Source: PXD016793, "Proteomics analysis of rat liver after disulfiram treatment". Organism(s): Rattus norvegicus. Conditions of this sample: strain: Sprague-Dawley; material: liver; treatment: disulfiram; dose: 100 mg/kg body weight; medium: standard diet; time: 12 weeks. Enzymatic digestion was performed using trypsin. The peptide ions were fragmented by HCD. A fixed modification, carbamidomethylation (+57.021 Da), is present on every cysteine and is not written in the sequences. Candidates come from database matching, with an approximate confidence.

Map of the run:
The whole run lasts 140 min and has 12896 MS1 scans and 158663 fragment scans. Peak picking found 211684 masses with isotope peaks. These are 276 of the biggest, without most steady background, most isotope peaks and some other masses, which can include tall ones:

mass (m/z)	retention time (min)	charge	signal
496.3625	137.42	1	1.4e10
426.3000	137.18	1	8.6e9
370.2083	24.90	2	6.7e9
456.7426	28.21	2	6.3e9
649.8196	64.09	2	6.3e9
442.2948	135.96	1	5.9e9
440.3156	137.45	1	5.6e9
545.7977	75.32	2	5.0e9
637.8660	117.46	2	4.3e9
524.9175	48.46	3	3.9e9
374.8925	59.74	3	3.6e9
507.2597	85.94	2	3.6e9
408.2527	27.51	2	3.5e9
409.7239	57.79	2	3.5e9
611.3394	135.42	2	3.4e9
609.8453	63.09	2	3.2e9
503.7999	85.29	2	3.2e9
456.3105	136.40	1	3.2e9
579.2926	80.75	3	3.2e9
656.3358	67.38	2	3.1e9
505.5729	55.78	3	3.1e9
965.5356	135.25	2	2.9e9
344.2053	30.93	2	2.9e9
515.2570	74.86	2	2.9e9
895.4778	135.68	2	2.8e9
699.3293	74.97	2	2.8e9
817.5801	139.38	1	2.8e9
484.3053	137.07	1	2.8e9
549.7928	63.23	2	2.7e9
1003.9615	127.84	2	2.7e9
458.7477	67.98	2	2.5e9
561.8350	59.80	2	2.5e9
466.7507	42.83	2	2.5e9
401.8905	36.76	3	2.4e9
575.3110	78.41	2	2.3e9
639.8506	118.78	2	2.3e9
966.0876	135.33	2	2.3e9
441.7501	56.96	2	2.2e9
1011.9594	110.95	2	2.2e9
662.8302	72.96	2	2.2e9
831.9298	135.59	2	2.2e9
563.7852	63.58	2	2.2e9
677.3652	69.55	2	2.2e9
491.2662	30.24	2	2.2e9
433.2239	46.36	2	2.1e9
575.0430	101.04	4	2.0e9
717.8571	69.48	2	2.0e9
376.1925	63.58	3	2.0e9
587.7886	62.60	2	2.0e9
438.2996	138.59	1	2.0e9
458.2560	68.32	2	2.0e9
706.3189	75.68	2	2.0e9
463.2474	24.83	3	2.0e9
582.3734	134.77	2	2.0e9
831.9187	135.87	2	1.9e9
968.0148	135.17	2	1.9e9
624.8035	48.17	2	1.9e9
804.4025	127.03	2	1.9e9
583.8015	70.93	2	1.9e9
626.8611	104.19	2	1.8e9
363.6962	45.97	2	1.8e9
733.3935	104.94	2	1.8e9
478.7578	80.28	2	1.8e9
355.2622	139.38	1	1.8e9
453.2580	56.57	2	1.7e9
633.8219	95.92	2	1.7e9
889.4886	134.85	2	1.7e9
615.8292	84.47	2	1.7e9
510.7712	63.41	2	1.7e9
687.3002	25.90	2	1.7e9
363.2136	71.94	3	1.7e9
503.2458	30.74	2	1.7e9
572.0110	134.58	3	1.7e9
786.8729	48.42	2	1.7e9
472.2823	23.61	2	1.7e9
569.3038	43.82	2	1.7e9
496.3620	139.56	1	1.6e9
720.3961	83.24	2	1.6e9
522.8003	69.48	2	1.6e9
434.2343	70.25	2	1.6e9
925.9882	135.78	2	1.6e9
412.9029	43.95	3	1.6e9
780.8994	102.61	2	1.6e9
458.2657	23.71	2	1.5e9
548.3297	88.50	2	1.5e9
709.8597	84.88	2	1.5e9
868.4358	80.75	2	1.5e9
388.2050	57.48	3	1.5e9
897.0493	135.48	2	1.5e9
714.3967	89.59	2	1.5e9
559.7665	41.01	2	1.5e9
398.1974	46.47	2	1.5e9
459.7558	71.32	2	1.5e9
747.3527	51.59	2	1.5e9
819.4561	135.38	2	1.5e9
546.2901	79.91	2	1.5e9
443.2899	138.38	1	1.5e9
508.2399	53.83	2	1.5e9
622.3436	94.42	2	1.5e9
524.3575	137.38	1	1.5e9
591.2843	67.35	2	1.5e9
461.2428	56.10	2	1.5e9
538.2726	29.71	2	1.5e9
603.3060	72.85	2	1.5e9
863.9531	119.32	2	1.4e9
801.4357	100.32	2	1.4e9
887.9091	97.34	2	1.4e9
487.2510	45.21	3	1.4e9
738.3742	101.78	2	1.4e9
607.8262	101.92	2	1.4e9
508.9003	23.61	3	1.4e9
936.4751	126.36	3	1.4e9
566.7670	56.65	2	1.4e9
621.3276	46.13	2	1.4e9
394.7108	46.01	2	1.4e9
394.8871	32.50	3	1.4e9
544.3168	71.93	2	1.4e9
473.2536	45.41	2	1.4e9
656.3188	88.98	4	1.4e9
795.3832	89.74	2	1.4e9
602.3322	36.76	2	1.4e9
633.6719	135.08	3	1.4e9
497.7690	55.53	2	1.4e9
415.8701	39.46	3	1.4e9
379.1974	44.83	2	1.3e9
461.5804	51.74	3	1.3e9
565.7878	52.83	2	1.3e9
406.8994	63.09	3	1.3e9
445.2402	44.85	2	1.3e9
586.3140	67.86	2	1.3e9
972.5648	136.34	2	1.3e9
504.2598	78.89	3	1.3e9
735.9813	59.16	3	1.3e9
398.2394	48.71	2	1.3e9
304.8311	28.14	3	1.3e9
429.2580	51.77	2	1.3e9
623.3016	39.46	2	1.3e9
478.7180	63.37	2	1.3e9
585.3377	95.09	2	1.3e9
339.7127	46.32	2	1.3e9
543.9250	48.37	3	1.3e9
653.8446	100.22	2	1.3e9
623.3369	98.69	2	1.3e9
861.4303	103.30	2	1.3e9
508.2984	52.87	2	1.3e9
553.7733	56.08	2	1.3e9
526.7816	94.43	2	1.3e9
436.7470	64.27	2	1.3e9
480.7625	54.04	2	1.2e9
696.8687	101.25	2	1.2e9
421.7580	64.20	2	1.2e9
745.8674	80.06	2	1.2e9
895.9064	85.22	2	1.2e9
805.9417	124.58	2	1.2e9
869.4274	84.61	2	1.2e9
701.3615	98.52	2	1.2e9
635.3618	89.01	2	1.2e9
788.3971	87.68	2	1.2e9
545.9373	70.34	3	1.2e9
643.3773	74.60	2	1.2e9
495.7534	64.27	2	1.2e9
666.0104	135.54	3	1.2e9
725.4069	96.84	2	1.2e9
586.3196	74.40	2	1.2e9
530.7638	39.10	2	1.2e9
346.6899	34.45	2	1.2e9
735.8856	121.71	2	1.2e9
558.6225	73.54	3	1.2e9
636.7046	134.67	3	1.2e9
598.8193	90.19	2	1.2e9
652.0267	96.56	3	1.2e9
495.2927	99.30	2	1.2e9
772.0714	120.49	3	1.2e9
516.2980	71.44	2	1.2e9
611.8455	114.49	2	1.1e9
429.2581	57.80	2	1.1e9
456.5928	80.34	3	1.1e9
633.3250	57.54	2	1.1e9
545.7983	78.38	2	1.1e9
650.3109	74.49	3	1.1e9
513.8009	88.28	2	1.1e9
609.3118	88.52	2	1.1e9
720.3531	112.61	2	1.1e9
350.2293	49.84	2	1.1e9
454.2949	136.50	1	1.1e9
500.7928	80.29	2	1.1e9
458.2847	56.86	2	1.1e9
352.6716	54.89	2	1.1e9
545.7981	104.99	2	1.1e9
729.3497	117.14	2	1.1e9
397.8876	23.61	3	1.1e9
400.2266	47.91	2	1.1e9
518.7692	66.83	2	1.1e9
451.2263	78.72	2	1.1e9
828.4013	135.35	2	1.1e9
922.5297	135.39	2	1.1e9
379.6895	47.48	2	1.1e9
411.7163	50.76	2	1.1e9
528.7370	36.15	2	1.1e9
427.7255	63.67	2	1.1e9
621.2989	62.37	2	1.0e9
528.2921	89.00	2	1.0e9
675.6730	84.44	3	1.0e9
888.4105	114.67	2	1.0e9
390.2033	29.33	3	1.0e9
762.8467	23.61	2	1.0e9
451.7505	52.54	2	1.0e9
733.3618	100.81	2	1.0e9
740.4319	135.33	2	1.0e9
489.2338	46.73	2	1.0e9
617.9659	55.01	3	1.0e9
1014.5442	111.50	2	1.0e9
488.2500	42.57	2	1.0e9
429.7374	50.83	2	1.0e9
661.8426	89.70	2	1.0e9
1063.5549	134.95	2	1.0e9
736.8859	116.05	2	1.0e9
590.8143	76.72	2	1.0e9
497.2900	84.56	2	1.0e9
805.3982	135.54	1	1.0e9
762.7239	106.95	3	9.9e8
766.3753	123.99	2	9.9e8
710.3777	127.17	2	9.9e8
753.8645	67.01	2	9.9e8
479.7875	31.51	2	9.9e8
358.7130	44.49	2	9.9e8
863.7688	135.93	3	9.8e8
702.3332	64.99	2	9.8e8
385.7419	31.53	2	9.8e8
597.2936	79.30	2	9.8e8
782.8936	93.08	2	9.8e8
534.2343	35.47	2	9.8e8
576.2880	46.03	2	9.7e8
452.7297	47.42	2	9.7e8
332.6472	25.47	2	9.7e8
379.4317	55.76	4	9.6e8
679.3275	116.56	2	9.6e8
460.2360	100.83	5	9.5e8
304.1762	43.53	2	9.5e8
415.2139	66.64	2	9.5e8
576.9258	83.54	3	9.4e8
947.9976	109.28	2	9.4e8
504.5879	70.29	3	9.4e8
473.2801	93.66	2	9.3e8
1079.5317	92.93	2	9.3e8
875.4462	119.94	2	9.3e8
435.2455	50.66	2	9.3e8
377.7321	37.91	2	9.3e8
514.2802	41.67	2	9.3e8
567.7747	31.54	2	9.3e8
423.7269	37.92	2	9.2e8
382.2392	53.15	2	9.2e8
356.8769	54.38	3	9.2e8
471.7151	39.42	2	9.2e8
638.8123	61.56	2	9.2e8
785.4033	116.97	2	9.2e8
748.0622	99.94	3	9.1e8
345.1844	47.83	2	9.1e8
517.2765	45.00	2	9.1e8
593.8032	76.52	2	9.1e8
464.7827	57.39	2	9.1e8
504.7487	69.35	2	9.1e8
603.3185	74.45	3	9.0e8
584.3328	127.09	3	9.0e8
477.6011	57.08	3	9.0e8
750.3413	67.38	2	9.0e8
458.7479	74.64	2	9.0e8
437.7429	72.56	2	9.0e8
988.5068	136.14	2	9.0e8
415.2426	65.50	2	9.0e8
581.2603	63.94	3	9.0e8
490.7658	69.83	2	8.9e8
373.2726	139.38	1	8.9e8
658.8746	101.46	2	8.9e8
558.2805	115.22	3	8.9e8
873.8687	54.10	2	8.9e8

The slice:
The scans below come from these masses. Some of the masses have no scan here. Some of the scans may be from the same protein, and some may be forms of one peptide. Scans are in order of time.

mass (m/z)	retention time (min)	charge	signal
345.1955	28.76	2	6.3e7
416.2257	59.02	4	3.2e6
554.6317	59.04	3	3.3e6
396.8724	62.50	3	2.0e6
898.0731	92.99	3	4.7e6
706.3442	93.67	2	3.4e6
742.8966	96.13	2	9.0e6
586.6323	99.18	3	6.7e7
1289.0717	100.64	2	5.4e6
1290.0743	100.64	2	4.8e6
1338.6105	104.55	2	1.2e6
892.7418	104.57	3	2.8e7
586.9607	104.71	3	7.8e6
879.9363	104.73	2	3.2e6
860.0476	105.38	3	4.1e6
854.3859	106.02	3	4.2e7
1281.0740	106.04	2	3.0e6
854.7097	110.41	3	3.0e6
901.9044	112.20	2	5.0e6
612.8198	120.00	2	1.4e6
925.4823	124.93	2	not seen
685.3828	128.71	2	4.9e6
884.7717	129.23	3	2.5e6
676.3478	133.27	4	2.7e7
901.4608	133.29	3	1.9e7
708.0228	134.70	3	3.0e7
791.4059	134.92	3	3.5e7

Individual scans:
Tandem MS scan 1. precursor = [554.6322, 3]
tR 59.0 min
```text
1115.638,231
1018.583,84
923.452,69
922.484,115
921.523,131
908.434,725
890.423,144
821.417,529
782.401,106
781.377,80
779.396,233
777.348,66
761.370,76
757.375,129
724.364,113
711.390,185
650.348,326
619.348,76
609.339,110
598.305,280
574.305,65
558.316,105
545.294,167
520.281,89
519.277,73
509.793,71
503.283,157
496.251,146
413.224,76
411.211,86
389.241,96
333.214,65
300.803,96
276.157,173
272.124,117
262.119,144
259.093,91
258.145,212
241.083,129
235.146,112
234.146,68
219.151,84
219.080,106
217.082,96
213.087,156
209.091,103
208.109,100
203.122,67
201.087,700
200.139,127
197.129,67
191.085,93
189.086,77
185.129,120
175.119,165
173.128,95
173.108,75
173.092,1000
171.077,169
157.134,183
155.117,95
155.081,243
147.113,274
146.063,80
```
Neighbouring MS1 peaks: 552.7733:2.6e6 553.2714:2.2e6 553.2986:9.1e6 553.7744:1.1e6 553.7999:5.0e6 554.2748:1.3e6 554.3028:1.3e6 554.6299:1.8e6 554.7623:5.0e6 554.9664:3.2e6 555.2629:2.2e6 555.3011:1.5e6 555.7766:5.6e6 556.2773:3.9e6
First choice: MSEAKPPPLLGQHTR
Match confidence: 90%
Protein: Succinyl-CoA:glutarate CoA-transferase (Sugct, Q68FU4)
Annotated peaks:
m/z 598.305: y5
m/z 1115.638: y10
m/z 711.390: y6
m/z 175.119: y1
m/z 921.523: y8
m/z 219.080: b2
m/z 558.316: y10++
m/z 191.085: a2
m/z 1018.583: y9
m/z 413.224: y3
m/z 509.793: y9++

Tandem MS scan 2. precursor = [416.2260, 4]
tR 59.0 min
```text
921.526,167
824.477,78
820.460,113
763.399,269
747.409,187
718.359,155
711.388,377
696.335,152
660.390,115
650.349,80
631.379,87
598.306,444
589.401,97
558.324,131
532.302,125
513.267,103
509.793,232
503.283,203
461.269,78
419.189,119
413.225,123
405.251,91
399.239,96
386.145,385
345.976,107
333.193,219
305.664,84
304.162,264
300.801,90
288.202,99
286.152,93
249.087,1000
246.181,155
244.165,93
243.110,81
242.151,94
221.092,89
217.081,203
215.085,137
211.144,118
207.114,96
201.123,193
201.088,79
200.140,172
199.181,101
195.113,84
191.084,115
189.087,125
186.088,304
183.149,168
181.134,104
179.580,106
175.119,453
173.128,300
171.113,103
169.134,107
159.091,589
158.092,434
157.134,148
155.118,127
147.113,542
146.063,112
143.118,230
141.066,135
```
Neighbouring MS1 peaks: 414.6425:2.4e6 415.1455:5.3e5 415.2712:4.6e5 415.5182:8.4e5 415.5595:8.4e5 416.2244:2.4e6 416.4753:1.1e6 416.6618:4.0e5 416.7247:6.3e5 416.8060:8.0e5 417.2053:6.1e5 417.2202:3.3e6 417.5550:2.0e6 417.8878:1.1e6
Same neutral mass as scan 1, at another charge and at about the same time. Shared peaks include scan 1's y1, y3, y5, y6, y8, y9++ and y10++.
First choice: MSEAKPPPLLGQHTR
Match confidence: 99%
Protein: Succinyl-CoA:glutarate CoA-transferase (Sugct, Q68FU4)
Annotated peaks:
m/z 175.119: y1
m/z 598.306: y5
m/z 158.092: y1-NH3
m/z 711.388: y6
m/z 509.793: y9++
m/z 921.526: y8
m/z 558.324: y10++
m/z 413.225: y3
m/z 191.084: a2
m/z 207.114: y3++
m/z 405.251: internal-PPPL
m/z 461.269: y8++
m/z 824.477: y7

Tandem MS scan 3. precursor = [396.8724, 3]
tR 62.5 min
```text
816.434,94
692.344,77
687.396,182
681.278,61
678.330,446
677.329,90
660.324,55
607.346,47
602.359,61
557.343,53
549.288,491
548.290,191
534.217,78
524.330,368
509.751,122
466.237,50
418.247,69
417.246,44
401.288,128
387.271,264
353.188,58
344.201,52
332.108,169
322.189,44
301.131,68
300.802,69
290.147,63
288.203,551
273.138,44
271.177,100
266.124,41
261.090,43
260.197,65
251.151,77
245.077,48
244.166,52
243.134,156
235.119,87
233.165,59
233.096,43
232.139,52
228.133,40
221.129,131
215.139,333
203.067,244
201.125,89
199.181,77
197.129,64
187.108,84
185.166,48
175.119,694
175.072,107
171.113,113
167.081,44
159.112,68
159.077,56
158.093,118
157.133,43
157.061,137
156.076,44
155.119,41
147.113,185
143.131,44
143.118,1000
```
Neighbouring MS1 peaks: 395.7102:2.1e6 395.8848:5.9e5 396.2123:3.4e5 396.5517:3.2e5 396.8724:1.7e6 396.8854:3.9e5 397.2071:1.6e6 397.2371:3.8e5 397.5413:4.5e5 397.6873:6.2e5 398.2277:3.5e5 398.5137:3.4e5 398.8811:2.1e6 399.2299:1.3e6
First choice: GISDEYHVIR
Match confidence: 99%
Protein: Glutaryl-CoA dehydrogenase, mitochondrial (Gcdh, A6IY64)
Annotated peaks:
m/z 143.118: a2
m/z 175.119: y1
m/z 288.203: y2
m/z 524.330: y4
m/z 387.271: y3
m/z 203.067: internal-SD
m/z 687.396: y5
m/z 332.108: internal-SDE
m/z 509.751: y8++
m/z 158.093: y1-NH3
m/z 171.113: b2
m/z 175.072: internal-SD-CO
m/z 271.177: y2-NH3
m/z 816.434: y6
m/z 201.125: internal-IS
m/z 301.131: internal-YH
m/z 344.201: y5++
m/z 466.237: y7++
m/z 245.077: internal-DE

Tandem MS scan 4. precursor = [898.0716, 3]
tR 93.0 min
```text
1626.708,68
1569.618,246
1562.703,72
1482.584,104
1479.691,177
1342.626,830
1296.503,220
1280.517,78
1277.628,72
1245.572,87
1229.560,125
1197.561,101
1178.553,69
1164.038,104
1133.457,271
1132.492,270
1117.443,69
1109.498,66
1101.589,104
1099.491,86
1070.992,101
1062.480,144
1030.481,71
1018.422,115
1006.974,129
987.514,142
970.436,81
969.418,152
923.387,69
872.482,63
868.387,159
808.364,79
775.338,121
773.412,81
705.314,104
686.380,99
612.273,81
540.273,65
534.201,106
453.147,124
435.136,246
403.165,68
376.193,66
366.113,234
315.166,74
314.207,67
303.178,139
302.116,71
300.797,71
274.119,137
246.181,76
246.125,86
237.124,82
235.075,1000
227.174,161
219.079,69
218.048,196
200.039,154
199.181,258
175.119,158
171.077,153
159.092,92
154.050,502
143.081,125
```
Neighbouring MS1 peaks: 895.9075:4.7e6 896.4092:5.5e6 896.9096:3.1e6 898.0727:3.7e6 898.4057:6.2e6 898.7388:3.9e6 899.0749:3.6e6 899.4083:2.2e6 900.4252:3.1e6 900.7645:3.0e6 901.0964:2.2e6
First choice: SM[+15.9949]MSVQSSLVM[+15.9949]HPIYTYGSEEQR
Match confidence: 98%
Protein: Glutaryl-CoA dehydrogenase, mitochondrial (Gcdh, A6IY64)
Annotated peaks:
m/z 235.075: b2
m/z 1342.626: y11
m/z 1132.492: y9
m/z 435.136: b4-H2O
m/z 366.113: b3
m/z 1479.691: y12
m/z 868.387: y7
m/z 175.119: y1
m/z 171.077: b2-CH4SO
m/z 969.418: y8
m/z 1062.480: y18-NH3++
m/z 303.178: y2
m/z 1006.974: y17++
m/z 1229.560: y21++
m/z 453.147: b4
m/z 534.201: b5-H2O
m/z 705.314: y6
m/z 1164.038: y20++
m/z 1070.992: y18++
m/z 1245.572: y10
m/z 315.166: internal-SVQ
m/z 302.116: b3-CH4SO
m/z 219.079: internal-MS
m/z 1626.708: y13

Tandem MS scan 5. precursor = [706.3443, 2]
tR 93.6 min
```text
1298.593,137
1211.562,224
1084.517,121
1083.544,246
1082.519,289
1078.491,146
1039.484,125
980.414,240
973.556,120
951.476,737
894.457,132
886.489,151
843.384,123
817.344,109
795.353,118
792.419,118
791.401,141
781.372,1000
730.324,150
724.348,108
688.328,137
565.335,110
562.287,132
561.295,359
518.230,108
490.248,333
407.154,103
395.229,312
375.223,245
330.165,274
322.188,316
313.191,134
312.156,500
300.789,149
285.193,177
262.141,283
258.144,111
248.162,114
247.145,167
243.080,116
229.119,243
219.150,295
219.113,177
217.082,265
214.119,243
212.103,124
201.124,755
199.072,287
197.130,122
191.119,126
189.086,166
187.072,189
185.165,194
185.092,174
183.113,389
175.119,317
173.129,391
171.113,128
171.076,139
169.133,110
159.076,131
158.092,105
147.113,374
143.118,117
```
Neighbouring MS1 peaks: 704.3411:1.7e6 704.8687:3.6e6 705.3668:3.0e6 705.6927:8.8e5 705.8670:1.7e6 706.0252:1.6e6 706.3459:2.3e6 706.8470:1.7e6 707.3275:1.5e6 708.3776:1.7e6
First choice: LSEMGLGYADIDK
Match confidence: 99%
Protein: Succinyl-CoA:glutarate CoA-transferase (Sugct, Q68FU4)
Annotated peaks:
m/z 781.372: y7
m/z 201.124: b2
m/z 951.476: y9
m/z 312.156: b3-H2O
m/z 173.129: a2
m/z 183.113: b2-H2O
m/z 147.113: y1
m/z 561.295: y5
m/z 490.248: y4
m/z 1082.519: y10
m/z 199.072: internal-SE-H2O
m/z 262.141: y2
m/z 330.165: b3
m/z 217.082: internal-SE
m/z 375.223: y3
m/z 229.119: internal-DI
m/z 1211.562: y11
m/z 187.072: internal-AD
m/z 189.086: internal-SE-CO
m/z 1298.593: y12
m/z 688.328: b7
m/z 894.457: y8
m/z 159.076: internal-AD-CO
m/z 171.113: internal-GL
m/z 143.118: internal-GL-CO
m/z 518.230: b5
m/z 724.348: y6
m/z 407.154: internal-GYAD

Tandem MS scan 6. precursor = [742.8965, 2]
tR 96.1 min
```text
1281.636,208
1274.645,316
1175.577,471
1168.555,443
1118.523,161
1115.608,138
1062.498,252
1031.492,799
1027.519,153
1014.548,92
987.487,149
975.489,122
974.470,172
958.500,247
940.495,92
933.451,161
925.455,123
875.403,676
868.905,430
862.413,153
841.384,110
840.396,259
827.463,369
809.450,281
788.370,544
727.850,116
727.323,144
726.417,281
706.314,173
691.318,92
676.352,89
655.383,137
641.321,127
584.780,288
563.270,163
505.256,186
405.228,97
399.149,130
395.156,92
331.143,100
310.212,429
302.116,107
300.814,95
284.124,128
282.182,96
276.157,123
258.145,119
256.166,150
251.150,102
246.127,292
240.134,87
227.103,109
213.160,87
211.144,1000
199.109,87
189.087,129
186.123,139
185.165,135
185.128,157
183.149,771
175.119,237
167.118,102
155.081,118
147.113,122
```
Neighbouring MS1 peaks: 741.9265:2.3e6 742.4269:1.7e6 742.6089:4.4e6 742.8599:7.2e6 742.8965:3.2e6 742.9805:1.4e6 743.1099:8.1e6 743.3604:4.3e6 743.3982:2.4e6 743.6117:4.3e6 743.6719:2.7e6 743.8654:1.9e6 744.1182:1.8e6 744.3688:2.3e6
First choice: PLVLEEQLTADEK
Match confidence: 99%
Protein: Glutaryl-CoA dehydrogenase, mitochondrial (Gcdh, A6IY64)
Annotated peaks:
m/z 211.144: b2
m/z 183.149: a2
m/z 1175.577: y10
m/z 310.212: b3
m/z 1274.645: y11
m/z 809.450: b7
m/z 1062.498: y9
m/z 563.270: y5
m/z 933.451: y8
m/z 276.157: y2
m/z 147.113: y1
m/z 258.145: y2-H2O
m/z 676.352: y6

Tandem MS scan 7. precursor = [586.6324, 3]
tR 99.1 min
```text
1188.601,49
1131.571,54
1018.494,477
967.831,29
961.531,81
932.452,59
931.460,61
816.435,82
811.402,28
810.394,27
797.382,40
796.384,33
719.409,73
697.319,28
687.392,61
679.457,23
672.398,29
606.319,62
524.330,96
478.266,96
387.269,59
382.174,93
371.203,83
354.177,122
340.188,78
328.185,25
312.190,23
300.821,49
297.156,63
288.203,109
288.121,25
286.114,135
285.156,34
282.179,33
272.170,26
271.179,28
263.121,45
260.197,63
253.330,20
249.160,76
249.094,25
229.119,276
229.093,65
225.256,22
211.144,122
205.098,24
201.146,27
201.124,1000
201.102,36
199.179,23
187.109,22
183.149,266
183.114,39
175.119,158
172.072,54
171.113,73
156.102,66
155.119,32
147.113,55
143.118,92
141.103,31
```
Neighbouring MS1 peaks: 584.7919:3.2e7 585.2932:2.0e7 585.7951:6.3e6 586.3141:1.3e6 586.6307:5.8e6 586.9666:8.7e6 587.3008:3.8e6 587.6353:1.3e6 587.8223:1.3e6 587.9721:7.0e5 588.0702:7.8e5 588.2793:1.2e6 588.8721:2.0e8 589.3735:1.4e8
Compared with scan 3, the neutral mass is about 569.28 Da heavier. Recurring here: scan 3's y1, y2, y3, y4, y5 and y6.
First choice: DILGGNGISDEYHVIR
Match confidence: 99%
Protein: Glutaryl-CoA dehydrogenase, mitochondrial (Gcdh, A6IY64)
Annotated peaks:
m/z 201.124: a2
m/z 1018.494: y8
m/z 229.119: b2
m/z 175.119: y1
m/z 286.114: internal-GGNG
m/z 288.203: y2
m/z 524.330: y4
m/z 143.118: internal-LG-CO
m/z 816.435: y6
m/z 171.113: internal-LG
m/z 229.093: internal-GGN
m/z 931.460: y7
m/z 687.392: y5
m/z 387.269: y3
m/z 172.072: internal-GN
m/z 1131.571: y9
m/z 1188.601: y10
m/z 285.156: internal-NGI
m/z 811.402: b9-NH3 isotope
m/z 271.179: y2-NH3
m/z 810.394: b9-NH3

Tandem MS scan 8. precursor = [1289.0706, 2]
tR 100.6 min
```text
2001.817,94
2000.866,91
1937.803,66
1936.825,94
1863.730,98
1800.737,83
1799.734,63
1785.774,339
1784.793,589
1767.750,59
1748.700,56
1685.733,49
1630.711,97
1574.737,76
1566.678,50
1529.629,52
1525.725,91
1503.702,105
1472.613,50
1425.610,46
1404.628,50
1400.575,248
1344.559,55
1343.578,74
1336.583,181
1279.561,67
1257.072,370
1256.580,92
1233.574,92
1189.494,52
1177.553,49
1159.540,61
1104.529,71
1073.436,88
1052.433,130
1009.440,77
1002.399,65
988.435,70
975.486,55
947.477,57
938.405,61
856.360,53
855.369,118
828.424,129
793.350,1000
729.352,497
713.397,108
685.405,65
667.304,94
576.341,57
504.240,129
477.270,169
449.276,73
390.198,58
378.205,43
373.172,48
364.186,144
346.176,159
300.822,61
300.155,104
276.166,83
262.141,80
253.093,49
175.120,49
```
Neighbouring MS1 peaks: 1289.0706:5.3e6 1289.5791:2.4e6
First choice: GELLGCFGLTEPNHGSDPGSM[+15.9949]ETR
Match confidence: 90%
Protein: Glutaryl-CoA dehydrogenase, mitochondrial (Gcdh, A6IY64)
Annotated peaks:
m/z 793.350: y7
m/z 1784.793: b17
m/z 729.352: y7-CH4SO
m/z 1257.072: precursor-CH4SO++
m/z 1400.575: y13
m/z 1336.583: y13-CH4SO
m/z 1052.433: y10
m/z 300.155: b3
m/z 1525.725: b14
m/z 276.166: y2
m/z 988.435: y10-CH4SO
m/z 1159.540: b11-H2O
m/z 1767.750: b17-NH3
m/z 947.477: b9
m/z 1189.494: y11
m/z 1529.629: y14
m/z 1566.678: y15-CH4SO
m/z 1177.553: b11
m/z 175.120: y1
Likely interfering peptide: VTYLVHDFEEGGGVAM[+15.9949]GMYNQDK, 2+, precursor 1288.58. Ions: y2 262.141, b3 364.186, y3 390.198, b4 477.270, y4 504.240, b5 576.341, y5 667.304, b6 713.397, b7 828.424, y7 855.369, y8 1002.399, y9 1073.436, b10 1233.574, y13 1343.578, y14 1472.613

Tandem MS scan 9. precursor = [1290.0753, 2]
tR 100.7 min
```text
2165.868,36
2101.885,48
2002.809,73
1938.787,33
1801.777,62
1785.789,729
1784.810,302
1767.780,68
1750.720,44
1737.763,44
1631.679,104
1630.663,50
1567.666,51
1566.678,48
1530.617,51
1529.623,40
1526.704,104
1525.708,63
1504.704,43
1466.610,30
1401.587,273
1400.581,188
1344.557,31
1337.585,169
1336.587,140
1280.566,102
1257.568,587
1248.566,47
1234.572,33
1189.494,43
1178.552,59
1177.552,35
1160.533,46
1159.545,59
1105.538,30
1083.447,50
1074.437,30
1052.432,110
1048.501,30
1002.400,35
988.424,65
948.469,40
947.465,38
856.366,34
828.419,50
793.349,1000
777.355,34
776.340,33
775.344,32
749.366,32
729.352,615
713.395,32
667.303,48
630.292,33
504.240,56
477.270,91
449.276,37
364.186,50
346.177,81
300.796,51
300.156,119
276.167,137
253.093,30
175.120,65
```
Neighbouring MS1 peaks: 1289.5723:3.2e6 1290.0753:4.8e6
First choice: GELLGCFGLTEPNHGSDP[+15.9949]GSMETR isolated at M+2
Match confidence: 35%
Other candidates: GELLGCFGLTEPN[+0.9840]HGSDPGSM[+15.9949]ETR isolated at M+1, probability 30%; GELLGCFGLTEPNHGSDPGSM[+15.9949]ETR isolated at M+2, probability 25%
Protein: Glutaryl-CoA dehydrogenase, mitochondrial (Gcdh, A6IY64)
Annotated peaks for the leading candidate:
m/z 793.349: y7
m/z 1784.810: b17
m/z 1401.587: y13 isotope
m/z 1400.581: y13
m/z 276.167: y2
m/z 300.156: b3
m/z 1052.432: y10
m/z 1526.704: b14 isotope
m/z 1631.679: y15 isotope
m/z 1280.566: precursor-NH3++
m/z 1767.780: b17-NH3
m/z 175.120: y1
m/z 1525.708: b14
m/z 1159.545: b11-H2O
m/z 1178.552: b11 isotope
m/z 1530.617: y14 isotope
m/z 1630.663: y15
m/z 1189.494: y11
m/z 948.469: b9 isotope
m/z 1529.623: y14
m/z 947.465: b9
m/z 1177.552: b11
m/z 777.355: b7
m/z 630.292: b6
m/z 775.344: y7-H2O
m/z 749.366: a7
m/z 1048.501: b10
m/z 1074.437: y20-NH3++

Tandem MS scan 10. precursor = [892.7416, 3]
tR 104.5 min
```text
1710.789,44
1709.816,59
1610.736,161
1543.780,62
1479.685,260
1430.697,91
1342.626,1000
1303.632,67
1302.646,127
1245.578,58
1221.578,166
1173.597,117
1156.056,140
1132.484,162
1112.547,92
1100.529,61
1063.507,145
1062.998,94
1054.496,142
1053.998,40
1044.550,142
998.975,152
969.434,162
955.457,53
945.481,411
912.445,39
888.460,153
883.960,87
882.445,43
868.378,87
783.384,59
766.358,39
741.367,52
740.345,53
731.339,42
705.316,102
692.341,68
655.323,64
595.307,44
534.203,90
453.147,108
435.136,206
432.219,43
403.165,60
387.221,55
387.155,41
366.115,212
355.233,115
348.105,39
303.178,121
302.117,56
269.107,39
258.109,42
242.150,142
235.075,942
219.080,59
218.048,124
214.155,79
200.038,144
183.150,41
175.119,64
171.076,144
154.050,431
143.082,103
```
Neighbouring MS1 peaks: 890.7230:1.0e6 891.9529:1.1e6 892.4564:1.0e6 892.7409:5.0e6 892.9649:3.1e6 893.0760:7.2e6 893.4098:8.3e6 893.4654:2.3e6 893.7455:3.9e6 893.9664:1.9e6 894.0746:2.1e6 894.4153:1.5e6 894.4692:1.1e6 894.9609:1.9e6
Compared with scan 4, this peptide measures about 15.99 Da lighter. The peaks in common include scan 4's y2, y6, y7, y8, y9, y10, y11 and y12. Shifted by that mass, divided by the ion's charge: scan 4's y13 to 1610.736, y17++ to 998.975, y18++ to 1062.998, y20++ to 1156.056, y21++ to 1221.578.
First choice: SM[+15.9949]MSVQSSLVMHPIYTYGSEEQR
Match confidence: 98%
Protein: Glutaryl-CoA dehydrogenase, mitochondrial (Gcdh, A6IY64)
Annotated peaks:
m/z 1342.626: y11
m/z 235.075: b2
m/z 1479.685: y12
m/z 366.115: b3
m/z 435.136: b4-H2O
m/z 1221.578: y21++
m/z 1132.484: y9
m/z 969.434: y8
m/z 1610.736: y13
m/z 998.975: y17++
m/z 1063.507: y18++ isotope
m/z 171.076: b2-CH4SO
m/z 1054.496: y18-NH3++
m/z 1156.056: y20++
m/z 303.178: y2
m/z 453.147: b4
m/z 705.316: y6
m/z 1062.998: y18++
m/z 1112.547: y19++
m/z 534.203: b5-H2O
m/z 868.378: y7
m/z 175.119: y1
m/z 219.080: internal-MS
m/z 1245.578: y10
m/z 302.117: b3-CH4SO
m/z 387.221: internal-SSLV
m/z 955.457: y16++
m/z 740.345: y12++
m/z 432.219: y3
m/z 258.109: internal-EQ
m/z 731.339: y12-H2O++
m/z 1053.998: y18-H2O++
m/z 269.107: internal-MH
m/z 348.105: b3-H2O
Likely interfering peptide: QLLQEEVGPVGVETMR, 2+, precursor 892.97. Ions: b2 242.150, b3 355.233, y6 692.341, y8 888.460, y9 945.481, y10 1044.550, y11 1173.597, y13 1430.697, y14 1543.780

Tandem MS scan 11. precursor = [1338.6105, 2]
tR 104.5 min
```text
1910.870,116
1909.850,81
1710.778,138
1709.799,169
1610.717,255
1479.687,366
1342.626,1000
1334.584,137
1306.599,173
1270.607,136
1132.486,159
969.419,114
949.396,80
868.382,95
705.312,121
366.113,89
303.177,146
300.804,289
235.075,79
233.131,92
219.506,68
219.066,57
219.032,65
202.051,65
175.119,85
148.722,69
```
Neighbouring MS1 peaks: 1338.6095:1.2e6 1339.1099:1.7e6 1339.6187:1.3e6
Same neutral mass as scan 10, at another charge and at about the same time. The peaks in common include that scan's y2, y6, y7, y8, y9, y11, y12 and y13.
First choice: SM[+15.9949]MSVQSSLVMHPIYTYGSEEQR
Match confidence: 85%
Other candidates: SMM[+15.9949]SVQSSLVMHPIYTYGSEEQR, probability 10%
The site of the modification is ambiguous.
Protein: Glutaryl-CoA dehydrogenase, mitochondrial (Gcdh, A6IY64)
Annotated peaks for the leading candidate:
m/z 1342.626: y11
m/z 1479.687: y12
m/z 1610.717: y13
m/z 1306.599: a12
m/z 1709.799: y14
m/z 1132.486: y9
m/z 303.177: y2
m/z 1334.584: b12
m/z 705.312: y6
m/z 969.419: y8
m/z 868.382: y7
m/z 366.113: b3
m/z 175.119: y1
m/z 949.396: b9-H2O
m/z 235.075: b2

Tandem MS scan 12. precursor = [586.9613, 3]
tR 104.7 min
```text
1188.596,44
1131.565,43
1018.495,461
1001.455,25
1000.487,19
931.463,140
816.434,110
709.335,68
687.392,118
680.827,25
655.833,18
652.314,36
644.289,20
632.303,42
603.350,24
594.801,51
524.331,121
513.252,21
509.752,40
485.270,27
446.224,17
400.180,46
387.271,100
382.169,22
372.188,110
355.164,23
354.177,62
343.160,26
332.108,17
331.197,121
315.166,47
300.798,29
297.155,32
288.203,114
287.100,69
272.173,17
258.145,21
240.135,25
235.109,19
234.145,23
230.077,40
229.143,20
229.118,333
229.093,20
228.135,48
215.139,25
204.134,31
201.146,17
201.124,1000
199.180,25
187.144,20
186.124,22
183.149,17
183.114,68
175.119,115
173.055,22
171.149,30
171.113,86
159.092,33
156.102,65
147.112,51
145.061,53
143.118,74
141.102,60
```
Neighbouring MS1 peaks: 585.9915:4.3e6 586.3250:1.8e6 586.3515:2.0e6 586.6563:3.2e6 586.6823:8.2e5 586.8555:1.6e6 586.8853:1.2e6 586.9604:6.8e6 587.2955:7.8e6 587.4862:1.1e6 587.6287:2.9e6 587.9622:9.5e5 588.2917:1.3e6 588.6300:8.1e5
Relative to scan 7, this peptide measures about 0.99 Da heavier. Recurring here: scan 7's y2, y3, y4, y5, y6, y7, y8 and y10.
First choice: DILGGN[+0.9840]GISDEYHVIR
Match confidence: 99%
Protein: Glutaryl-CoA dehydrogenase, mitochondrial (Gcdh, A6IY64)
Annotated peaks:
m/z 201.124: a2
m/z 1018.495: y8
m/z 229.118: b2
m/z 931.463: y7
m/z 524.331: y4
m/z 687.392: y5
m/z 175.119: y1
m/z 288.203: y2
m/z 816.434: y6
m/z 387.271: y3
m/z 171.113: internal-LG
m/z 143.118: internal-LG-CO
m/z 287.100: internal-GGN[+0.9840]G
m/z 709.335: y13++
m/z 145.061: internal-GN[+0.9840]-CO
m/z 594.801: y10++
m/z 228.135: internal-LGG
m/z 1188.596: y10
m/z 230.077: internal-GGN[+0.9840]
m/z 509.752: y8++
m/z 652.314: y11++
m/z 343.160: internal-LGGN[+0.9840]
m/z 680.827: y12++
m/z 240.135: internal-GIS-H2O
m/z 173.055: internal-GN[+0.9840]
m/z 258.145: internal-GIS
m/z 1000.487: y8-H2O
m/z 332.108: internal-SDE

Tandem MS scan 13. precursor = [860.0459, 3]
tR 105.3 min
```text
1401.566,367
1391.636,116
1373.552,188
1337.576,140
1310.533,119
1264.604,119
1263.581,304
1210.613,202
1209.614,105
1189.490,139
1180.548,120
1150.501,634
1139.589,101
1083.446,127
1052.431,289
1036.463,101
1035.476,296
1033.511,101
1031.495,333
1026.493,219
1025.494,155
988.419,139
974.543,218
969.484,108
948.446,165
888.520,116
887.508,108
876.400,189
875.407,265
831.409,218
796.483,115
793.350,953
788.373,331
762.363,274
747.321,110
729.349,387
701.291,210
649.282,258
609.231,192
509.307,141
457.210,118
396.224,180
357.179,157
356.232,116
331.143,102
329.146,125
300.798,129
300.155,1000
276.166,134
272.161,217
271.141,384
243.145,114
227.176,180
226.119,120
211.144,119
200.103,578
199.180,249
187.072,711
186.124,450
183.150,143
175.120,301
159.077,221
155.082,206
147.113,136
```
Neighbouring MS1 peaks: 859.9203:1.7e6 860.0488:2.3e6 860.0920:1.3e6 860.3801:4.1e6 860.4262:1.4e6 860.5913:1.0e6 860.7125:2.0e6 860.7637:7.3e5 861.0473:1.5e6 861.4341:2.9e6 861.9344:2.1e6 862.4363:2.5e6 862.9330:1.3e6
First choice: GELLGCFGLTEPN[+0.9840]HGSDPGSM[+15.9949]ETR
Match confidence: 45%
Other candidates: GELLGCFGLTEPN[+0.9840]HGSDP[+15.9949]GSMETR, probability 45%
The site of the modification is ambiguous.
Protein: Glutaryl-CoA dehydrogenase, mitochondrial (Gcdh, A6IY64)
Annotated peaks for the leading candidate:
m/z 300.155: b3
m/z 793.350: y7
m/z 187.072: b2
m/z 729.349: y7-CH4SO
m/z 1401.566: y13
m/z 175.120: y1
m/z 1052.431: y10
m/z 159.077: a2
m/z 272.161: a3
m/z 701.291: y13++
m/z 1337.576: y13-CH4SO
m/z 1189.490: y11
m/z 276.166: y2
m/z 1083.446: y20++
m/z 331.143: internal-LGC

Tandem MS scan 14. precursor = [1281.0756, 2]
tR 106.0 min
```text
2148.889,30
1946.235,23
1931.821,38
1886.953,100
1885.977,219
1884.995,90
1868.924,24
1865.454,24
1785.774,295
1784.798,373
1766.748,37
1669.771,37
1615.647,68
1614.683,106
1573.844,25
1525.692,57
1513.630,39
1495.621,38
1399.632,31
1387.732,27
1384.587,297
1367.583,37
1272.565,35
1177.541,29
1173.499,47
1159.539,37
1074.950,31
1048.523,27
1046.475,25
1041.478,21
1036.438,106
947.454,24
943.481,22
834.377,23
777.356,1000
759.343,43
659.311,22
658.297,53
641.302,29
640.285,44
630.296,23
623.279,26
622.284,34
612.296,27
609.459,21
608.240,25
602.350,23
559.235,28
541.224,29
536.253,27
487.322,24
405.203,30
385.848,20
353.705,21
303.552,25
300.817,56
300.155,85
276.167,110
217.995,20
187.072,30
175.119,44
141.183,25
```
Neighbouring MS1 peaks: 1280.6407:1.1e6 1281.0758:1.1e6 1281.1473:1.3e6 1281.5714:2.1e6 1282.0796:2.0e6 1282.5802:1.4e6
Compared with scan 8, this peptide measures about 15.99 Da lighter. The peaks in common include scan 8's b3, b11, b17, y1 and y2. Moved by the same mass: scan 8's y10 to 1036.438, y11 to 1173.499, y13 to 1384.587, y14 to 1513.630.
First choice: GELLGCFGLTEPNHGSDPGSMETR
Match confidence: 99%
Protein: Glutaryl-CoA dehydrogenase, mitochondrial (Gcdh, A6IY64)
Annotated peaks:
m/z 777.356: b7
m/z 1784.798: b17
m/z 1384.587: y13
m/z 276.167: y2
m/z 1036.438: y10
m/z 1614.683: y15
m/z 300.155: b3
m/z 1525.692: b14
m/z 1173.499: y11
m/z 175.119: y1
m/z 759.343: b7-H2O
m/z 1513.630: y14
m/z 1931.821: y18
m/z 1495.621: y14-H2O
m/z 1669.771: b16
m/z 1159.539: b11-H2O
m/z 1766.748: b17-H2O
m/z 1367.583: y13-NH3
m/z 1272.565: precursor-NH3++
m/z 1074.950: y20++
m/z 187.072: b2
m/z 2148.889: y20
m/z 405.203: y3
m/z 1177.541: b11
m/z 536.253: y4
m/z 1048.523: b10
m/z 623.279: y5
m/z 608.240: internal-PNHGSD
m/z 947.454: b9
m/z 834.377: b8
m/z 630.296: b6

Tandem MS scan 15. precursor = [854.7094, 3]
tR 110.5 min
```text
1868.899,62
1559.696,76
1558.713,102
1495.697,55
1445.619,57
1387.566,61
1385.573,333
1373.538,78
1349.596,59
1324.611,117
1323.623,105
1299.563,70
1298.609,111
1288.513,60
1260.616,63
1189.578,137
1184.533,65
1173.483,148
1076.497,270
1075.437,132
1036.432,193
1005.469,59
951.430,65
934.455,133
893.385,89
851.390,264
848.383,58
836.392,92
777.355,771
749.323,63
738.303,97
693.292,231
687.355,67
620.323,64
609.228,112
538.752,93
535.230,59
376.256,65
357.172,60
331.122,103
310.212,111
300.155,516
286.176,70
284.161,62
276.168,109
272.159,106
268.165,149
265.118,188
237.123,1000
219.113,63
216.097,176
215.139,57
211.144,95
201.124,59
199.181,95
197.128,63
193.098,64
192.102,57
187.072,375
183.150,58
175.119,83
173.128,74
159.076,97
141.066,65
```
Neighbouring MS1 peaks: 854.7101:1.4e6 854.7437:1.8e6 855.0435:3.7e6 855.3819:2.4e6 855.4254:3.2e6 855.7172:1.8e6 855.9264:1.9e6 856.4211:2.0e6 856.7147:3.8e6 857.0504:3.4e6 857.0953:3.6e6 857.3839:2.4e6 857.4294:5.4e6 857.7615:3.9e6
Compared with scan 14, this peptide measures about 0.97 Da heavier. The peaks in common include scan 14's b2, b3, b7, y1, y2, y10 and y11. Moved by the same mass, divided by the ion's charge: that scan's y13 to 1385.573, y20++ to 1075.437.
First choice: GELLGCFGLTEPN[+0.9840]HGSDPGSMETR
Match confidence: 90%
Protein: Glutaryl-CoA dehydrogenase, mitochondrial (Gcdh, A6IY64)
Annotated peaks:
m/z 777.355: b7
m/z 300.155: b3
m/z 187.072: b2
m/z 1385.573: y13
m/z 693.292: y13++
m/z 1036.432: y10
m/z 1173.483: y11
m/z 1075.437: y20++
m/z 609.228: internal-PN[+0.9840]HGSD
m/z 276.168: y2
m/z 272.159: a3
m/z 159.076: a2
m/z 893.385: b17++
m/z 175.119: y1
m/z 1288.513: y12

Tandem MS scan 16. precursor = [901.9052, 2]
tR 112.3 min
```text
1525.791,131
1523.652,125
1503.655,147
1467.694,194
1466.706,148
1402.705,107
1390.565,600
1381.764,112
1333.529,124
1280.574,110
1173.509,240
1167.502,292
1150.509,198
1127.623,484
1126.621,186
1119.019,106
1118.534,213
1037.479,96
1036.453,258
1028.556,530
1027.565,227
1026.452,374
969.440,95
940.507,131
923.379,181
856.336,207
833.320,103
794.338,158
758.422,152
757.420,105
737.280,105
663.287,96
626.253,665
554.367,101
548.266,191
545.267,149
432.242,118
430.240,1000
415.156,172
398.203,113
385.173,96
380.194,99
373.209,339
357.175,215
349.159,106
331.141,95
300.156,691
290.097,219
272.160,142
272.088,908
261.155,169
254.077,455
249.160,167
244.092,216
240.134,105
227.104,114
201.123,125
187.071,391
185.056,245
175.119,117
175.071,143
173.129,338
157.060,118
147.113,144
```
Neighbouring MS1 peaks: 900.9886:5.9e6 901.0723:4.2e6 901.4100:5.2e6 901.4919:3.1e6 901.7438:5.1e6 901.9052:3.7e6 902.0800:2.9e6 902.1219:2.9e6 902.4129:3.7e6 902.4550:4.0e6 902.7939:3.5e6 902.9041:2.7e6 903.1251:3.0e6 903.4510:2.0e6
Against scan 14, the neutral mass is about 758.34 Da lighter. Shared peaks include that scan's b2 and b3. Moved by the same mass: that scan's y11 to 415.156 (y4 here), y13 to 626.253 (y6 here), y15 to 856.336 (y8 here), y20 to 1390.565 (y13 here).
First choice: GELLGCFGLTEPNHGSD
Match confidence: 99%
Protein: Glutaryl-CoA dehydrogenase, mitochondrial (Gcdh, A6IY64)
Annotated peaks:
m/z 300.156: b3
m/z 626.253: y6
m/z 1390.565: y13
m/z 187.071: b2
m/z 1026.452: y10
m/z 1173.509: y11
m/z 856.336: y8
m/z 415.156: y4
m/z 1503.655: y14
m/z 272.160: a3
m/z 1333.529: y12
m/z 349.159: internal-PNH
m/z 737.280: y7-H2O
m/z 331.141: internal-LGC
m/z 969.440: y9

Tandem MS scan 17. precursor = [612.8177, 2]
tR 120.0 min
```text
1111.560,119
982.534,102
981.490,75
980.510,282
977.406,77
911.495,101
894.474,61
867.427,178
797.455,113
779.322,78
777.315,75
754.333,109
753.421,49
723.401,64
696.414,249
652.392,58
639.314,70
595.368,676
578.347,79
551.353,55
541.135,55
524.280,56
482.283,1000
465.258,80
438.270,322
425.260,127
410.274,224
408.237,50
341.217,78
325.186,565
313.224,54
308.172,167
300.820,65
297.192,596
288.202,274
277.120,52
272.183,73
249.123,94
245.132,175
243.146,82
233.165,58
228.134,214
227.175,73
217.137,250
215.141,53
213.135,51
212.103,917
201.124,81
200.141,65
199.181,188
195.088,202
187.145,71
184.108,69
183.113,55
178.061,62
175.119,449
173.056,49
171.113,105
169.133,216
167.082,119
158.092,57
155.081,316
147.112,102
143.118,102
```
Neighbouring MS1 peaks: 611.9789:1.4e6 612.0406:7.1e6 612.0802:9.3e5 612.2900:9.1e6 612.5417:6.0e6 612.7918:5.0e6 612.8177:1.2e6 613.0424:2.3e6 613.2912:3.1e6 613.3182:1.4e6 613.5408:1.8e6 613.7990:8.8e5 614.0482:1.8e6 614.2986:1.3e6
First choice: IMLLDDFTTR
Match confidence: 99%
Protein: Syntaxin binding protein 3 (Stxbp3, Q99PV2)
Annotated peaks:
m/z 175.119: y1
m/z 980.510: y8
m/z 217.137: a2
m/z 867.427: y7
m/z 245.132: b2
m/z 1111.560: y9
m/z 754.333: y6
m/z 639.314: y5
m/z 158.092: y1-NH3
m/z 524.280: y4

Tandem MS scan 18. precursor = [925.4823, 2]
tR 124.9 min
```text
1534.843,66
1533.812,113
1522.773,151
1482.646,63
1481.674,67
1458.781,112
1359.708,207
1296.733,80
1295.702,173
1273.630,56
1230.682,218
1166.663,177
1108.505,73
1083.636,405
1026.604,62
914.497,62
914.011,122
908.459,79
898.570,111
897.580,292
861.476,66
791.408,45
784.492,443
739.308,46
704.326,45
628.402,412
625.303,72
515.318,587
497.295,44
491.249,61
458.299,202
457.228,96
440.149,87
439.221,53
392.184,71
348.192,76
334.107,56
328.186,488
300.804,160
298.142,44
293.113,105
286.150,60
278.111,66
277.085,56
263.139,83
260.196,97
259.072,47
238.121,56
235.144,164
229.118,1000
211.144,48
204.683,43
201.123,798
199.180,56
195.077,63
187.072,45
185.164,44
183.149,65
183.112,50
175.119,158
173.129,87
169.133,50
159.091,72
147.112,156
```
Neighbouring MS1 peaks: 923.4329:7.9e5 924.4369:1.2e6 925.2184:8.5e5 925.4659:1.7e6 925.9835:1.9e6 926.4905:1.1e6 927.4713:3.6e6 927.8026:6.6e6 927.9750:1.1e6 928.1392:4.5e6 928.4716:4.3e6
First choice: DIVYEM[+15.9949]GELGVLGPTIK
Match confidence: 99%
Protein: Glutaryl-CoA dehydrogenase, mitochondrial (Gcdh, A6IY64)
Annotated peaks:
m/z 229.118: b2
m/z 201.123: a2
m/z 515.318: y5
m/z 328.186: b3
m/z 784.492: y8
m/z 628.402: y6
m/z 1083.636: y11
m/z 897.580: y9
m/z 1230.682: y12
m/z 1359.708: y13
m/z 458.299: y4
m/z 235.144: internal-VY-CO
m/z 147.112: y1
m/z 1522.773: y14
m/z 1458.781: y14-CH4SO
m/z 293.113: internal-YE
m/z 260.196: y2
m/z 440.149: internal-YEM[+15.9949]
m/z 263.139: internal-VY
m/z 392.184: internal-VYE
m/z 1026.604: y10
m/z 491.249: b4
m/z 277.085: internal-EM[+15.9949]
m/z 334.107: internal-EM[+15.9949]G
m/z 259.072: internal-EM[+15.9949]-H2O
m/z 187.072: internal-GE

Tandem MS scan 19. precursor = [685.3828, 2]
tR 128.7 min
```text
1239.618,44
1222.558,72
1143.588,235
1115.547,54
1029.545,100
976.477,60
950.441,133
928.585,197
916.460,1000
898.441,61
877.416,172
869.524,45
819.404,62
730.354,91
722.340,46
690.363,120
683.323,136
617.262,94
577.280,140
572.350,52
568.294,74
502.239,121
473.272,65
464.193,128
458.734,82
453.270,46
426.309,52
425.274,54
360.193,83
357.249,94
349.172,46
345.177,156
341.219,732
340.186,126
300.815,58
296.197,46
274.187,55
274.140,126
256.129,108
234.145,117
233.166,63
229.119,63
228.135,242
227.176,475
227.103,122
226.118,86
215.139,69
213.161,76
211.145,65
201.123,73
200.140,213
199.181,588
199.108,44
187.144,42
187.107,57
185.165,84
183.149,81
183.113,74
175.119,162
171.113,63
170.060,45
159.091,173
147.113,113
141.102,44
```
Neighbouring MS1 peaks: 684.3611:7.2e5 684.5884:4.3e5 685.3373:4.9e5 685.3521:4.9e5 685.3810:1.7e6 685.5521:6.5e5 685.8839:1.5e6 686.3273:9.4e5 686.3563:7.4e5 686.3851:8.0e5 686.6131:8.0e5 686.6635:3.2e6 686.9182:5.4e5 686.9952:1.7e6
First choice: ILNLPELIDDSK
Match confidence: 99%
Protein: Succinyl-CoA:glutarate CoA-transferase (Sugct, Q68FU4)
Annotated peaks:
m/z 916.460: y8
m/z 341.219: b3
m/z 199.181: a2
m/z 227.176: b2
m/z 228.135: internal-LN
m/z 1143.588: y10
m/z 200.140: internal-LN-CO
m/z 577.280: y5
m/z 683.323: internal-PELIDD
m/z 464.193: y4
m/z 340.186: internal-LPE
m/z 227.103: internal-PE
m/z 690.363: y6
m/z 234.145: y2
m/z 147.113: y1
m/z 1029.545: y9
m/z 458.734: y8++
m/z 183.149: internal-LP-CO
m/z 568.294: internal-PELID
m/z 201.123: internal-ID-CO
m/z 211.145: internal-LP
m/z 229.119: internal-ID
m/z 819.404: y7
m/z 898.441: y8-H2O
m/z 453.270: internal-LPEL
m/z 349.172: y3
m/z 199.108: internal-PE-CO

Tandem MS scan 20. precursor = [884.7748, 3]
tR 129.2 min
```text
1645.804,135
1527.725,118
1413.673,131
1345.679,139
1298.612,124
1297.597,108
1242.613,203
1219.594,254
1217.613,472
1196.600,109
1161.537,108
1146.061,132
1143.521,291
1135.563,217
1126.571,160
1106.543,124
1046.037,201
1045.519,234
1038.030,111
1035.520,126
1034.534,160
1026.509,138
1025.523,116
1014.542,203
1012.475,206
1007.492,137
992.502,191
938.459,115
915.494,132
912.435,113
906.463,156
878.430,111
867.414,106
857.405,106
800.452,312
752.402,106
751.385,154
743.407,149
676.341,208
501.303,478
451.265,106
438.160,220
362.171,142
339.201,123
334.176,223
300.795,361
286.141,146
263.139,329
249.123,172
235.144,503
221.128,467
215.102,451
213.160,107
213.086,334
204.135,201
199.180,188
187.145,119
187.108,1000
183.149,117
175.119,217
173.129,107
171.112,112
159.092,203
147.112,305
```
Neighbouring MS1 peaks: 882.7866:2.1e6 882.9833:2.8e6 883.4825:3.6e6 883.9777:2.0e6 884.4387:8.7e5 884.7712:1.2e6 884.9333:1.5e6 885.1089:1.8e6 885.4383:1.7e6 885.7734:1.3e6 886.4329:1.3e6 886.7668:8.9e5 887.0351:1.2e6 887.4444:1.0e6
First choice: DVFSEAQVLHNGLVMEMNHPTVGK
Match confidence: 90%
Protein: Succinyl-CoA:glutarate CoA-transferase (Sugct, Q68FU4)
Annotated peaks:
m/z 187.108: a2
m/z 501.303: y5
m/z 215.102: b2
m/z 147.112: y1
m/z 1143.521: y10
m/z 1219.594: y22++
m/z 334.176: a3
m/z 1012.475: y9
m/z 1242.613: y11
m/z 204.135: y2
m/z 1126.571: b10
m/z 362.171: b3
m/z 1645.804: y15-H2O
m/z 1146.061: y21++
m/z 1038.030: y19++
m/z 1297.597: b12
m/z 752.402: y7

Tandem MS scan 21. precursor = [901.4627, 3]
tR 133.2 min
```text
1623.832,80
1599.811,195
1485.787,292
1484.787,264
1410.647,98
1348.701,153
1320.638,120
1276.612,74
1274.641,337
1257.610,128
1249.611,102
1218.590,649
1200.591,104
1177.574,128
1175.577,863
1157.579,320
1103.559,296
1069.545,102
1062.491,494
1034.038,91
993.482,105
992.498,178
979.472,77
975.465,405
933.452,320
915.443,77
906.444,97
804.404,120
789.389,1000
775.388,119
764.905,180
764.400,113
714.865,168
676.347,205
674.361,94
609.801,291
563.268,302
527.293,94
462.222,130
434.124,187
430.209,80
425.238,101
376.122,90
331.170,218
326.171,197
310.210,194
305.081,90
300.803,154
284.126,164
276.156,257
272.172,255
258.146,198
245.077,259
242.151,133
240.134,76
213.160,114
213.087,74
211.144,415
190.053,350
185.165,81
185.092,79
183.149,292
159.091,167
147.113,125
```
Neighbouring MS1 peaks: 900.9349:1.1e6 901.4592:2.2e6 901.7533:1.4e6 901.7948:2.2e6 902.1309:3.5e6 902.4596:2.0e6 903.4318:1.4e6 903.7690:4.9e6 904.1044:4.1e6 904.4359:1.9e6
Compared with scan 6, this peptide measures about 1217.59 Da heavier. The peaks in common include that scan's y1, y2, y5, y6, y8, y9, y10 and y11.
First choice: SSRPVFDWKDPLVLEEQLTADEK
Match confidence: 99%
Protein: Glutaryl-CoA dehydrogenase, mitochondrial (Gcdh, A6IY64)
Annotated peaks:
m/z 789.389: b7
m/z 1175.577: y10
m/z 1218.590: b10
m/z 1062.491: y9
m/z 211.144: internal-PL
m/z 975.465: b8
m/z 1274.641: y11
m/z 933.452: y8
m/z 1157.579: y10-H2O
m/z 563.268: y5
m/z 1103.559: b9
m/z 183.149: internal-PL-CO
m/z 1485.787: y13 isotope
m/z 609.801: b10++
m/z 1484.787: y13
m/z 245.077: internal-DE
m/z 276.156: y2
m/z 331.170: b3
m/z 676.347: y6
m/z 258.146: y2-H2O
m/z 326.171: internal-DPL
m/z 1599.811: y14
m/z 310.210: internal-PLV
m/z 764.905: b13++ isotope
m/z 714.865: b12++
m/z 159.091: W immonium
m/z 242.151: internal-QL
m/z 462.222: y4
m/z 1257.610: y11-NH3
m/z 147.113: y1
m/z 804.404: y7
m/z 213.160: internal-LV
m/z 764.400: b13++
m/z 1200.591: b10-H2O
m/z 425.238: internal-DPLV
m/z 674.361: b6
m/z 527.293: b5
m/z 185.165: internal-LV-CO
m/z 1623.832: b14-NH3
m/z 430.209: internal-DWK
m/z 185.092: internal-DP-CO
m/z 915.443: y8-H2O
m/z 213.087: internal-DP

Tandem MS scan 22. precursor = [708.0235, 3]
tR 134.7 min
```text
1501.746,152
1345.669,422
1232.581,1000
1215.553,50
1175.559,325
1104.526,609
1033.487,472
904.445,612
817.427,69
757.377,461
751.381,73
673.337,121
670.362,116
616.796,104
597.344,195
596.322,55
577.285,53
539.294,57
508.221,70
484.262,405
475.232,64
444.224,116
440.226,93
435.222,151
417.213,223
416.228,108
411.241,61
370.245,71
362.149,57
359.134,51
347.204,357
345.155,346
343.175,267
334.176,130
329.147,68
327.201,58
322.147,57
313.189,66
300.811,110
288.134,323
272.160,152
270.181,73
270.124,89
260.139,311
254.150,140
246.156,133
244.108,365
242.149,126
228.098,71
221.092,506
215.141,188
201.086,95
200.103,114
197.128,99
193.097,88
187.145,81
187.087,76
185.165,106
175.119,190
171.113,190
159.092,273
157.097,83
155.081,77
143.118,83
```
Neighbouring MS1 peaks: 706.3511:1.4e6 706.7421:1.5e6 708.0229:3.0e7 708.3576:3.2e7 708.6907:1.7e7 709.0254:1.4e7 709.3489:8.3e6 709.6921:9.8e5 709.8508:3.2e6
First choice: YGITWGVLGAAEFCLHTAR
Match confidence: 99%
Protein: Glutaryl-CoA dehydrogenase, mitochondrial (Gcdh, A6IY64)
Annotated peaks:
m/z 1232.581: y11
m/z 904.445: y7
m/z 1104.526: y9
m/z 221.092: b2
m/z 1033.487: y8
m/z 757.377: y6
m/z 1345.669: y12
m/z 484.262: y4
m/z 244.108: internal-WG
m/z 347.204: y3
m/z 345.155: internal-TWG
m/z 1175.559: y10
m/z 288.134: internal-TW
m/z 260.139: internal-TW-CO
m/z 159.092: W immonium
m/z 343.175: internal-WGV
m/z 417.213: b4-H2O
m/z 597.344: y5
m/z 171.113: internal-GI
m/z 175.119: y1
m/z 215.141: internal-IT
m/z 272.160: internal-GIT
m/z 1501.746: y14
m/z 435.222: b4
m/z 254.150: internal-GIT-H2O
m/z 246.156: y2
m/z 334.176: b3
m/z 242.149: internal-LGA
m/z 673.337: y12++
m/z 444.224: internal-TWGV
m/z 200.103: internal-GAA
m/z 616.796: y11++
m/z 197.128: internal-IT-H2O
m/z 201.086: internal-AE
m/z 270.124: internal-TW-H2O
m/z 193.097: a2
m/z 157.097: internal-GV
m/z 143.118: internal-GI-CO
m/z 187.145: internal-IT-CO
m/z 751.381: y14++
m/z 270.181: internal-GVL
m/z 329.147: internal-GAAE
m/z 313.189: internal-LGAA
m/z 327.201: internal-GVLG
m/z 1215.553: y11-NH3

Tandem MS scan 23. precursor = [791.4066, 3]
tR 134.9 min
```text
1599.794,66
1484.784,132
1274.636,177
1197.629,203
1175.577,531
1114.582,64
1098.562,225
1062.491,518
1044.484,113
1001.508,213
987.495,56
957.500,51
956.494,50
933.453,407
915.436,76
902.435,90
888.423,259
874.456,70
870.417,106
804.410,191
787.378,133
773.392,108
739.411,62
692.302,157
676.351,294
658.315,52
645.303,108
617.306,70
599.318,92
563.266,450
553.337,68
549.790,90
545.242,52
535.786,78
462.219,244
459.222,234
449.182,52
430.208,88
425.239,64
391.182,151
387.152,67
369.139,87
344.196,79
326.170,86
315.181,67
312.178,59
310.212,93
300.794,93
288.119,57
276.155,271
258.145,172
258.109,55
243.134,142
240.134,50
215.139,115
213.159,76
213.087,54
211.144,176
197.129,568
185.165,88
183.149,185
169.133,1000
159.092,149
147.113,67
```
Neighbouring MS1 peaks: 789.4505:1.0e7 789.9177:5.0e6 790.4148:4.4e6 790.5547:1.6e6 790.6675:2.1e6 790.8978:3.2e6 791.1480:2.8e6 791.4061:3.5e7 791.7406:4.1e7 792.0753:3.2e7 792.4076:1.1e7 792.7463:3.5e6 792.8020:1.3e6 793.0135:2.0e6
Against scan 21, the neutral mass is about 330.17 Da lighter. The peaks in common include that scan's y5, y6, y7, y8, y9, y10, y11 and y13. Moved by the same mass: that scan's b5 to 197.129 (b2 here), b6 to 344.196 (b3 here), b7 to 459.222 (b4 here), b8 to 645.303 (b5 here), b9 to 773.392 (b6 here).
First choice: PVFDWKDPLVLEEQLTADEK
Match confidence: 99%
Protein: Glutaryl-CoA dehydrogenase, mitochondrial (Gcdh, A6IY64)
Annotated peaks:
m/z 169.133: a2
m/z 197.129: b2
m/z 1175.577: y10
m/z 1062.491: y9
m/z 563.266: y5
m/z 933.453: y8
m/z 676.351: y6
m/z 276.155: y2
m/z 888.423: b7
m/z 462.219: y4
m/z 459.222: b4
m/z 1098.562: b9
m/z 1197.629: b10
m/z 804.410: y7
m/z 183.149: internal-PL-CO
m/z 1274.636: y11
m/z 211.144: internal-PL
m/z 258.145: y2-H2O
m/z 391.182: y3
m/z 159.092: W immonium
m/z 243.134: internal-LE
m/z 787.378: y7-NH3
m/z 1484.784: y13
m/z 215.139: internal-LT
m/z 1044.484: y9-H2O
m/z 645.303: b5
m/z 773.392: b6
m/z 870.417: b7-H2O
m/z 310.212: internal-PLV
m/z 599.318: b10++
m/z 549.790: b9++
m/z 185.165: internal-LV-CO
m/z 430.208: internal-DWK
m/z 369.139: internal-EEQ-H2O
m/z 326.170: internal-DPL
m/z 344.196: b3
m/z 213.159: internal-LV
m/z 915.436: y8-H2O
m/z 617.306: a5
m/z 387.152: internal-EEQ
m/z 147.113: y1
m/z 315.181: internal-WK
m/z 425.239: internal-DPLV
m/z 288.119: internal-TAD
m/z 258.109: internal-EQ
m/z 213.087: internal-DP
m/z 449.182: internal-FDW
m/z 957.500: y16++

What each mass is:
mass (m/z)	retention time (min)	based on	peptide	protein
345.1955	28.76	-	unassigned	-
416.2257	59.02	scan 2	MSEAKPPPLLGQHTR	Sugct
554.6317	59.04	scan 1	MSEAKPPPLLGQHTR	Sugct
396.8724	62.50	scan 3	GISDEYHVIR	Gcdh
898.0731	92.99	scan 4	SM[+15.9949]MSVQSSLVM[+15.9949]HPIYTYGSEEQR	Gcdh
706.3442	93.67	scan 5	LSEMGLGYADIDK	Sugct
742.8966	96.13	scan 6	PLVLEEQLTADEK	Gcdh
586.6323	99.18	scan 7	DILGGNGISDEYHVIR	Gcdh
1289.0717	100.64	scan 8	GELLGCFGLTEPNHGSDPGSM[+15.9949]ETR	Gcdh
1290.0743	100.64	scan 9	GELLGCFGLTEPNHGSDP[+15.9949]GSMETR isolated at M+2 (modification uncertain)	Gcdh
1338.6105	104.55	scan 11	SM[+15.9949]MSVQSSLVMHPIYTYGSEEQR (site uncertain)	Gcdh
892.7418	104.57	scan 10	SM[+15.9949]MSVQSSLVMHPIYTYGSEEQR	Gcdh
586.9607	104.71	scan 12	DILGGN[+0.9840]GISDEYHVIR	Gcdh
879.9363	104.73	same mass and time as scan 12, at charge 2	DILGGN[+0.9840]GISDEYHVIR	Gcdh
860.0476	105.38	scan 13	GELLGCFGLTEPN[+0.9840]HGSDPGSM[+15.9949]ETR (site uncertain)	Gcdh
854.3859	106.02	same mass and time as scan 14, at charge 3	GELLGCFGLTEPNHGSDPGSMETR	Gcdh
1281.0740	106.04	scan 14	GELLGCFGLTEPNHGSDPGSMETR	Gcdh
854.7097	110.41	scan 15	GELLGCFGLTEPN[+0.9840]HGSDPGSMETR	Gcdh
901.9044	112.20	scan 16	GELLGCFGLTEPNHGSD	Gcdh
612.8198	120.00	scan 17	IMLLDDFTTR	Stxbp3
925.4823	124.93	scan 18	DIVYEM[+15.9949]GELGVLGPTIK	Gcdh
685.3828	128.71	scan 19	ILNLPELIDDSK	Sugct
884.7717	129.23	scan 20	DVFSEAQVLHNGLVMEMNHPTVGK	Sugct
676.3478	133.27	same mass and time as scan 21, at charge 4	SSRPVFDWKDPLVLEEQLTADEK	Gcdh
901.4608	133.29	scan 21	SSRPVFDWKDPLVLEEQLTADEK	Gcdh
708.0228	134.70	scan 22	YGITWGVLGAAEFCLHTAR	Gcdh
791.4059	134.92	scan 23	PVFDWKDPLVLEEQLTADEK	Gcdh

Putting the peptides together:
- Scans 1, 2, 5, 19 and 20: 4 peptides of Succinyl-CoA:glutarate CoA-transferase (Sugct, Q68FU4). These scans cover residues 136-148, 295-306, 355-378 and 393-407 of its 436 residues.
- Scans 3, 4, 6, 7, 8, 9, 10, 11, 12, 13, 14, 15, 16, 18, 21, 22 and 23: 10 peptides of Glutaryl-CoA dehydrogenase, mitochondrial (Gcdh, A6IY64). These scans cover residues 52-74, 104-120, 148-170, 180-203, 304-322 and 396-411 of its 447 residues.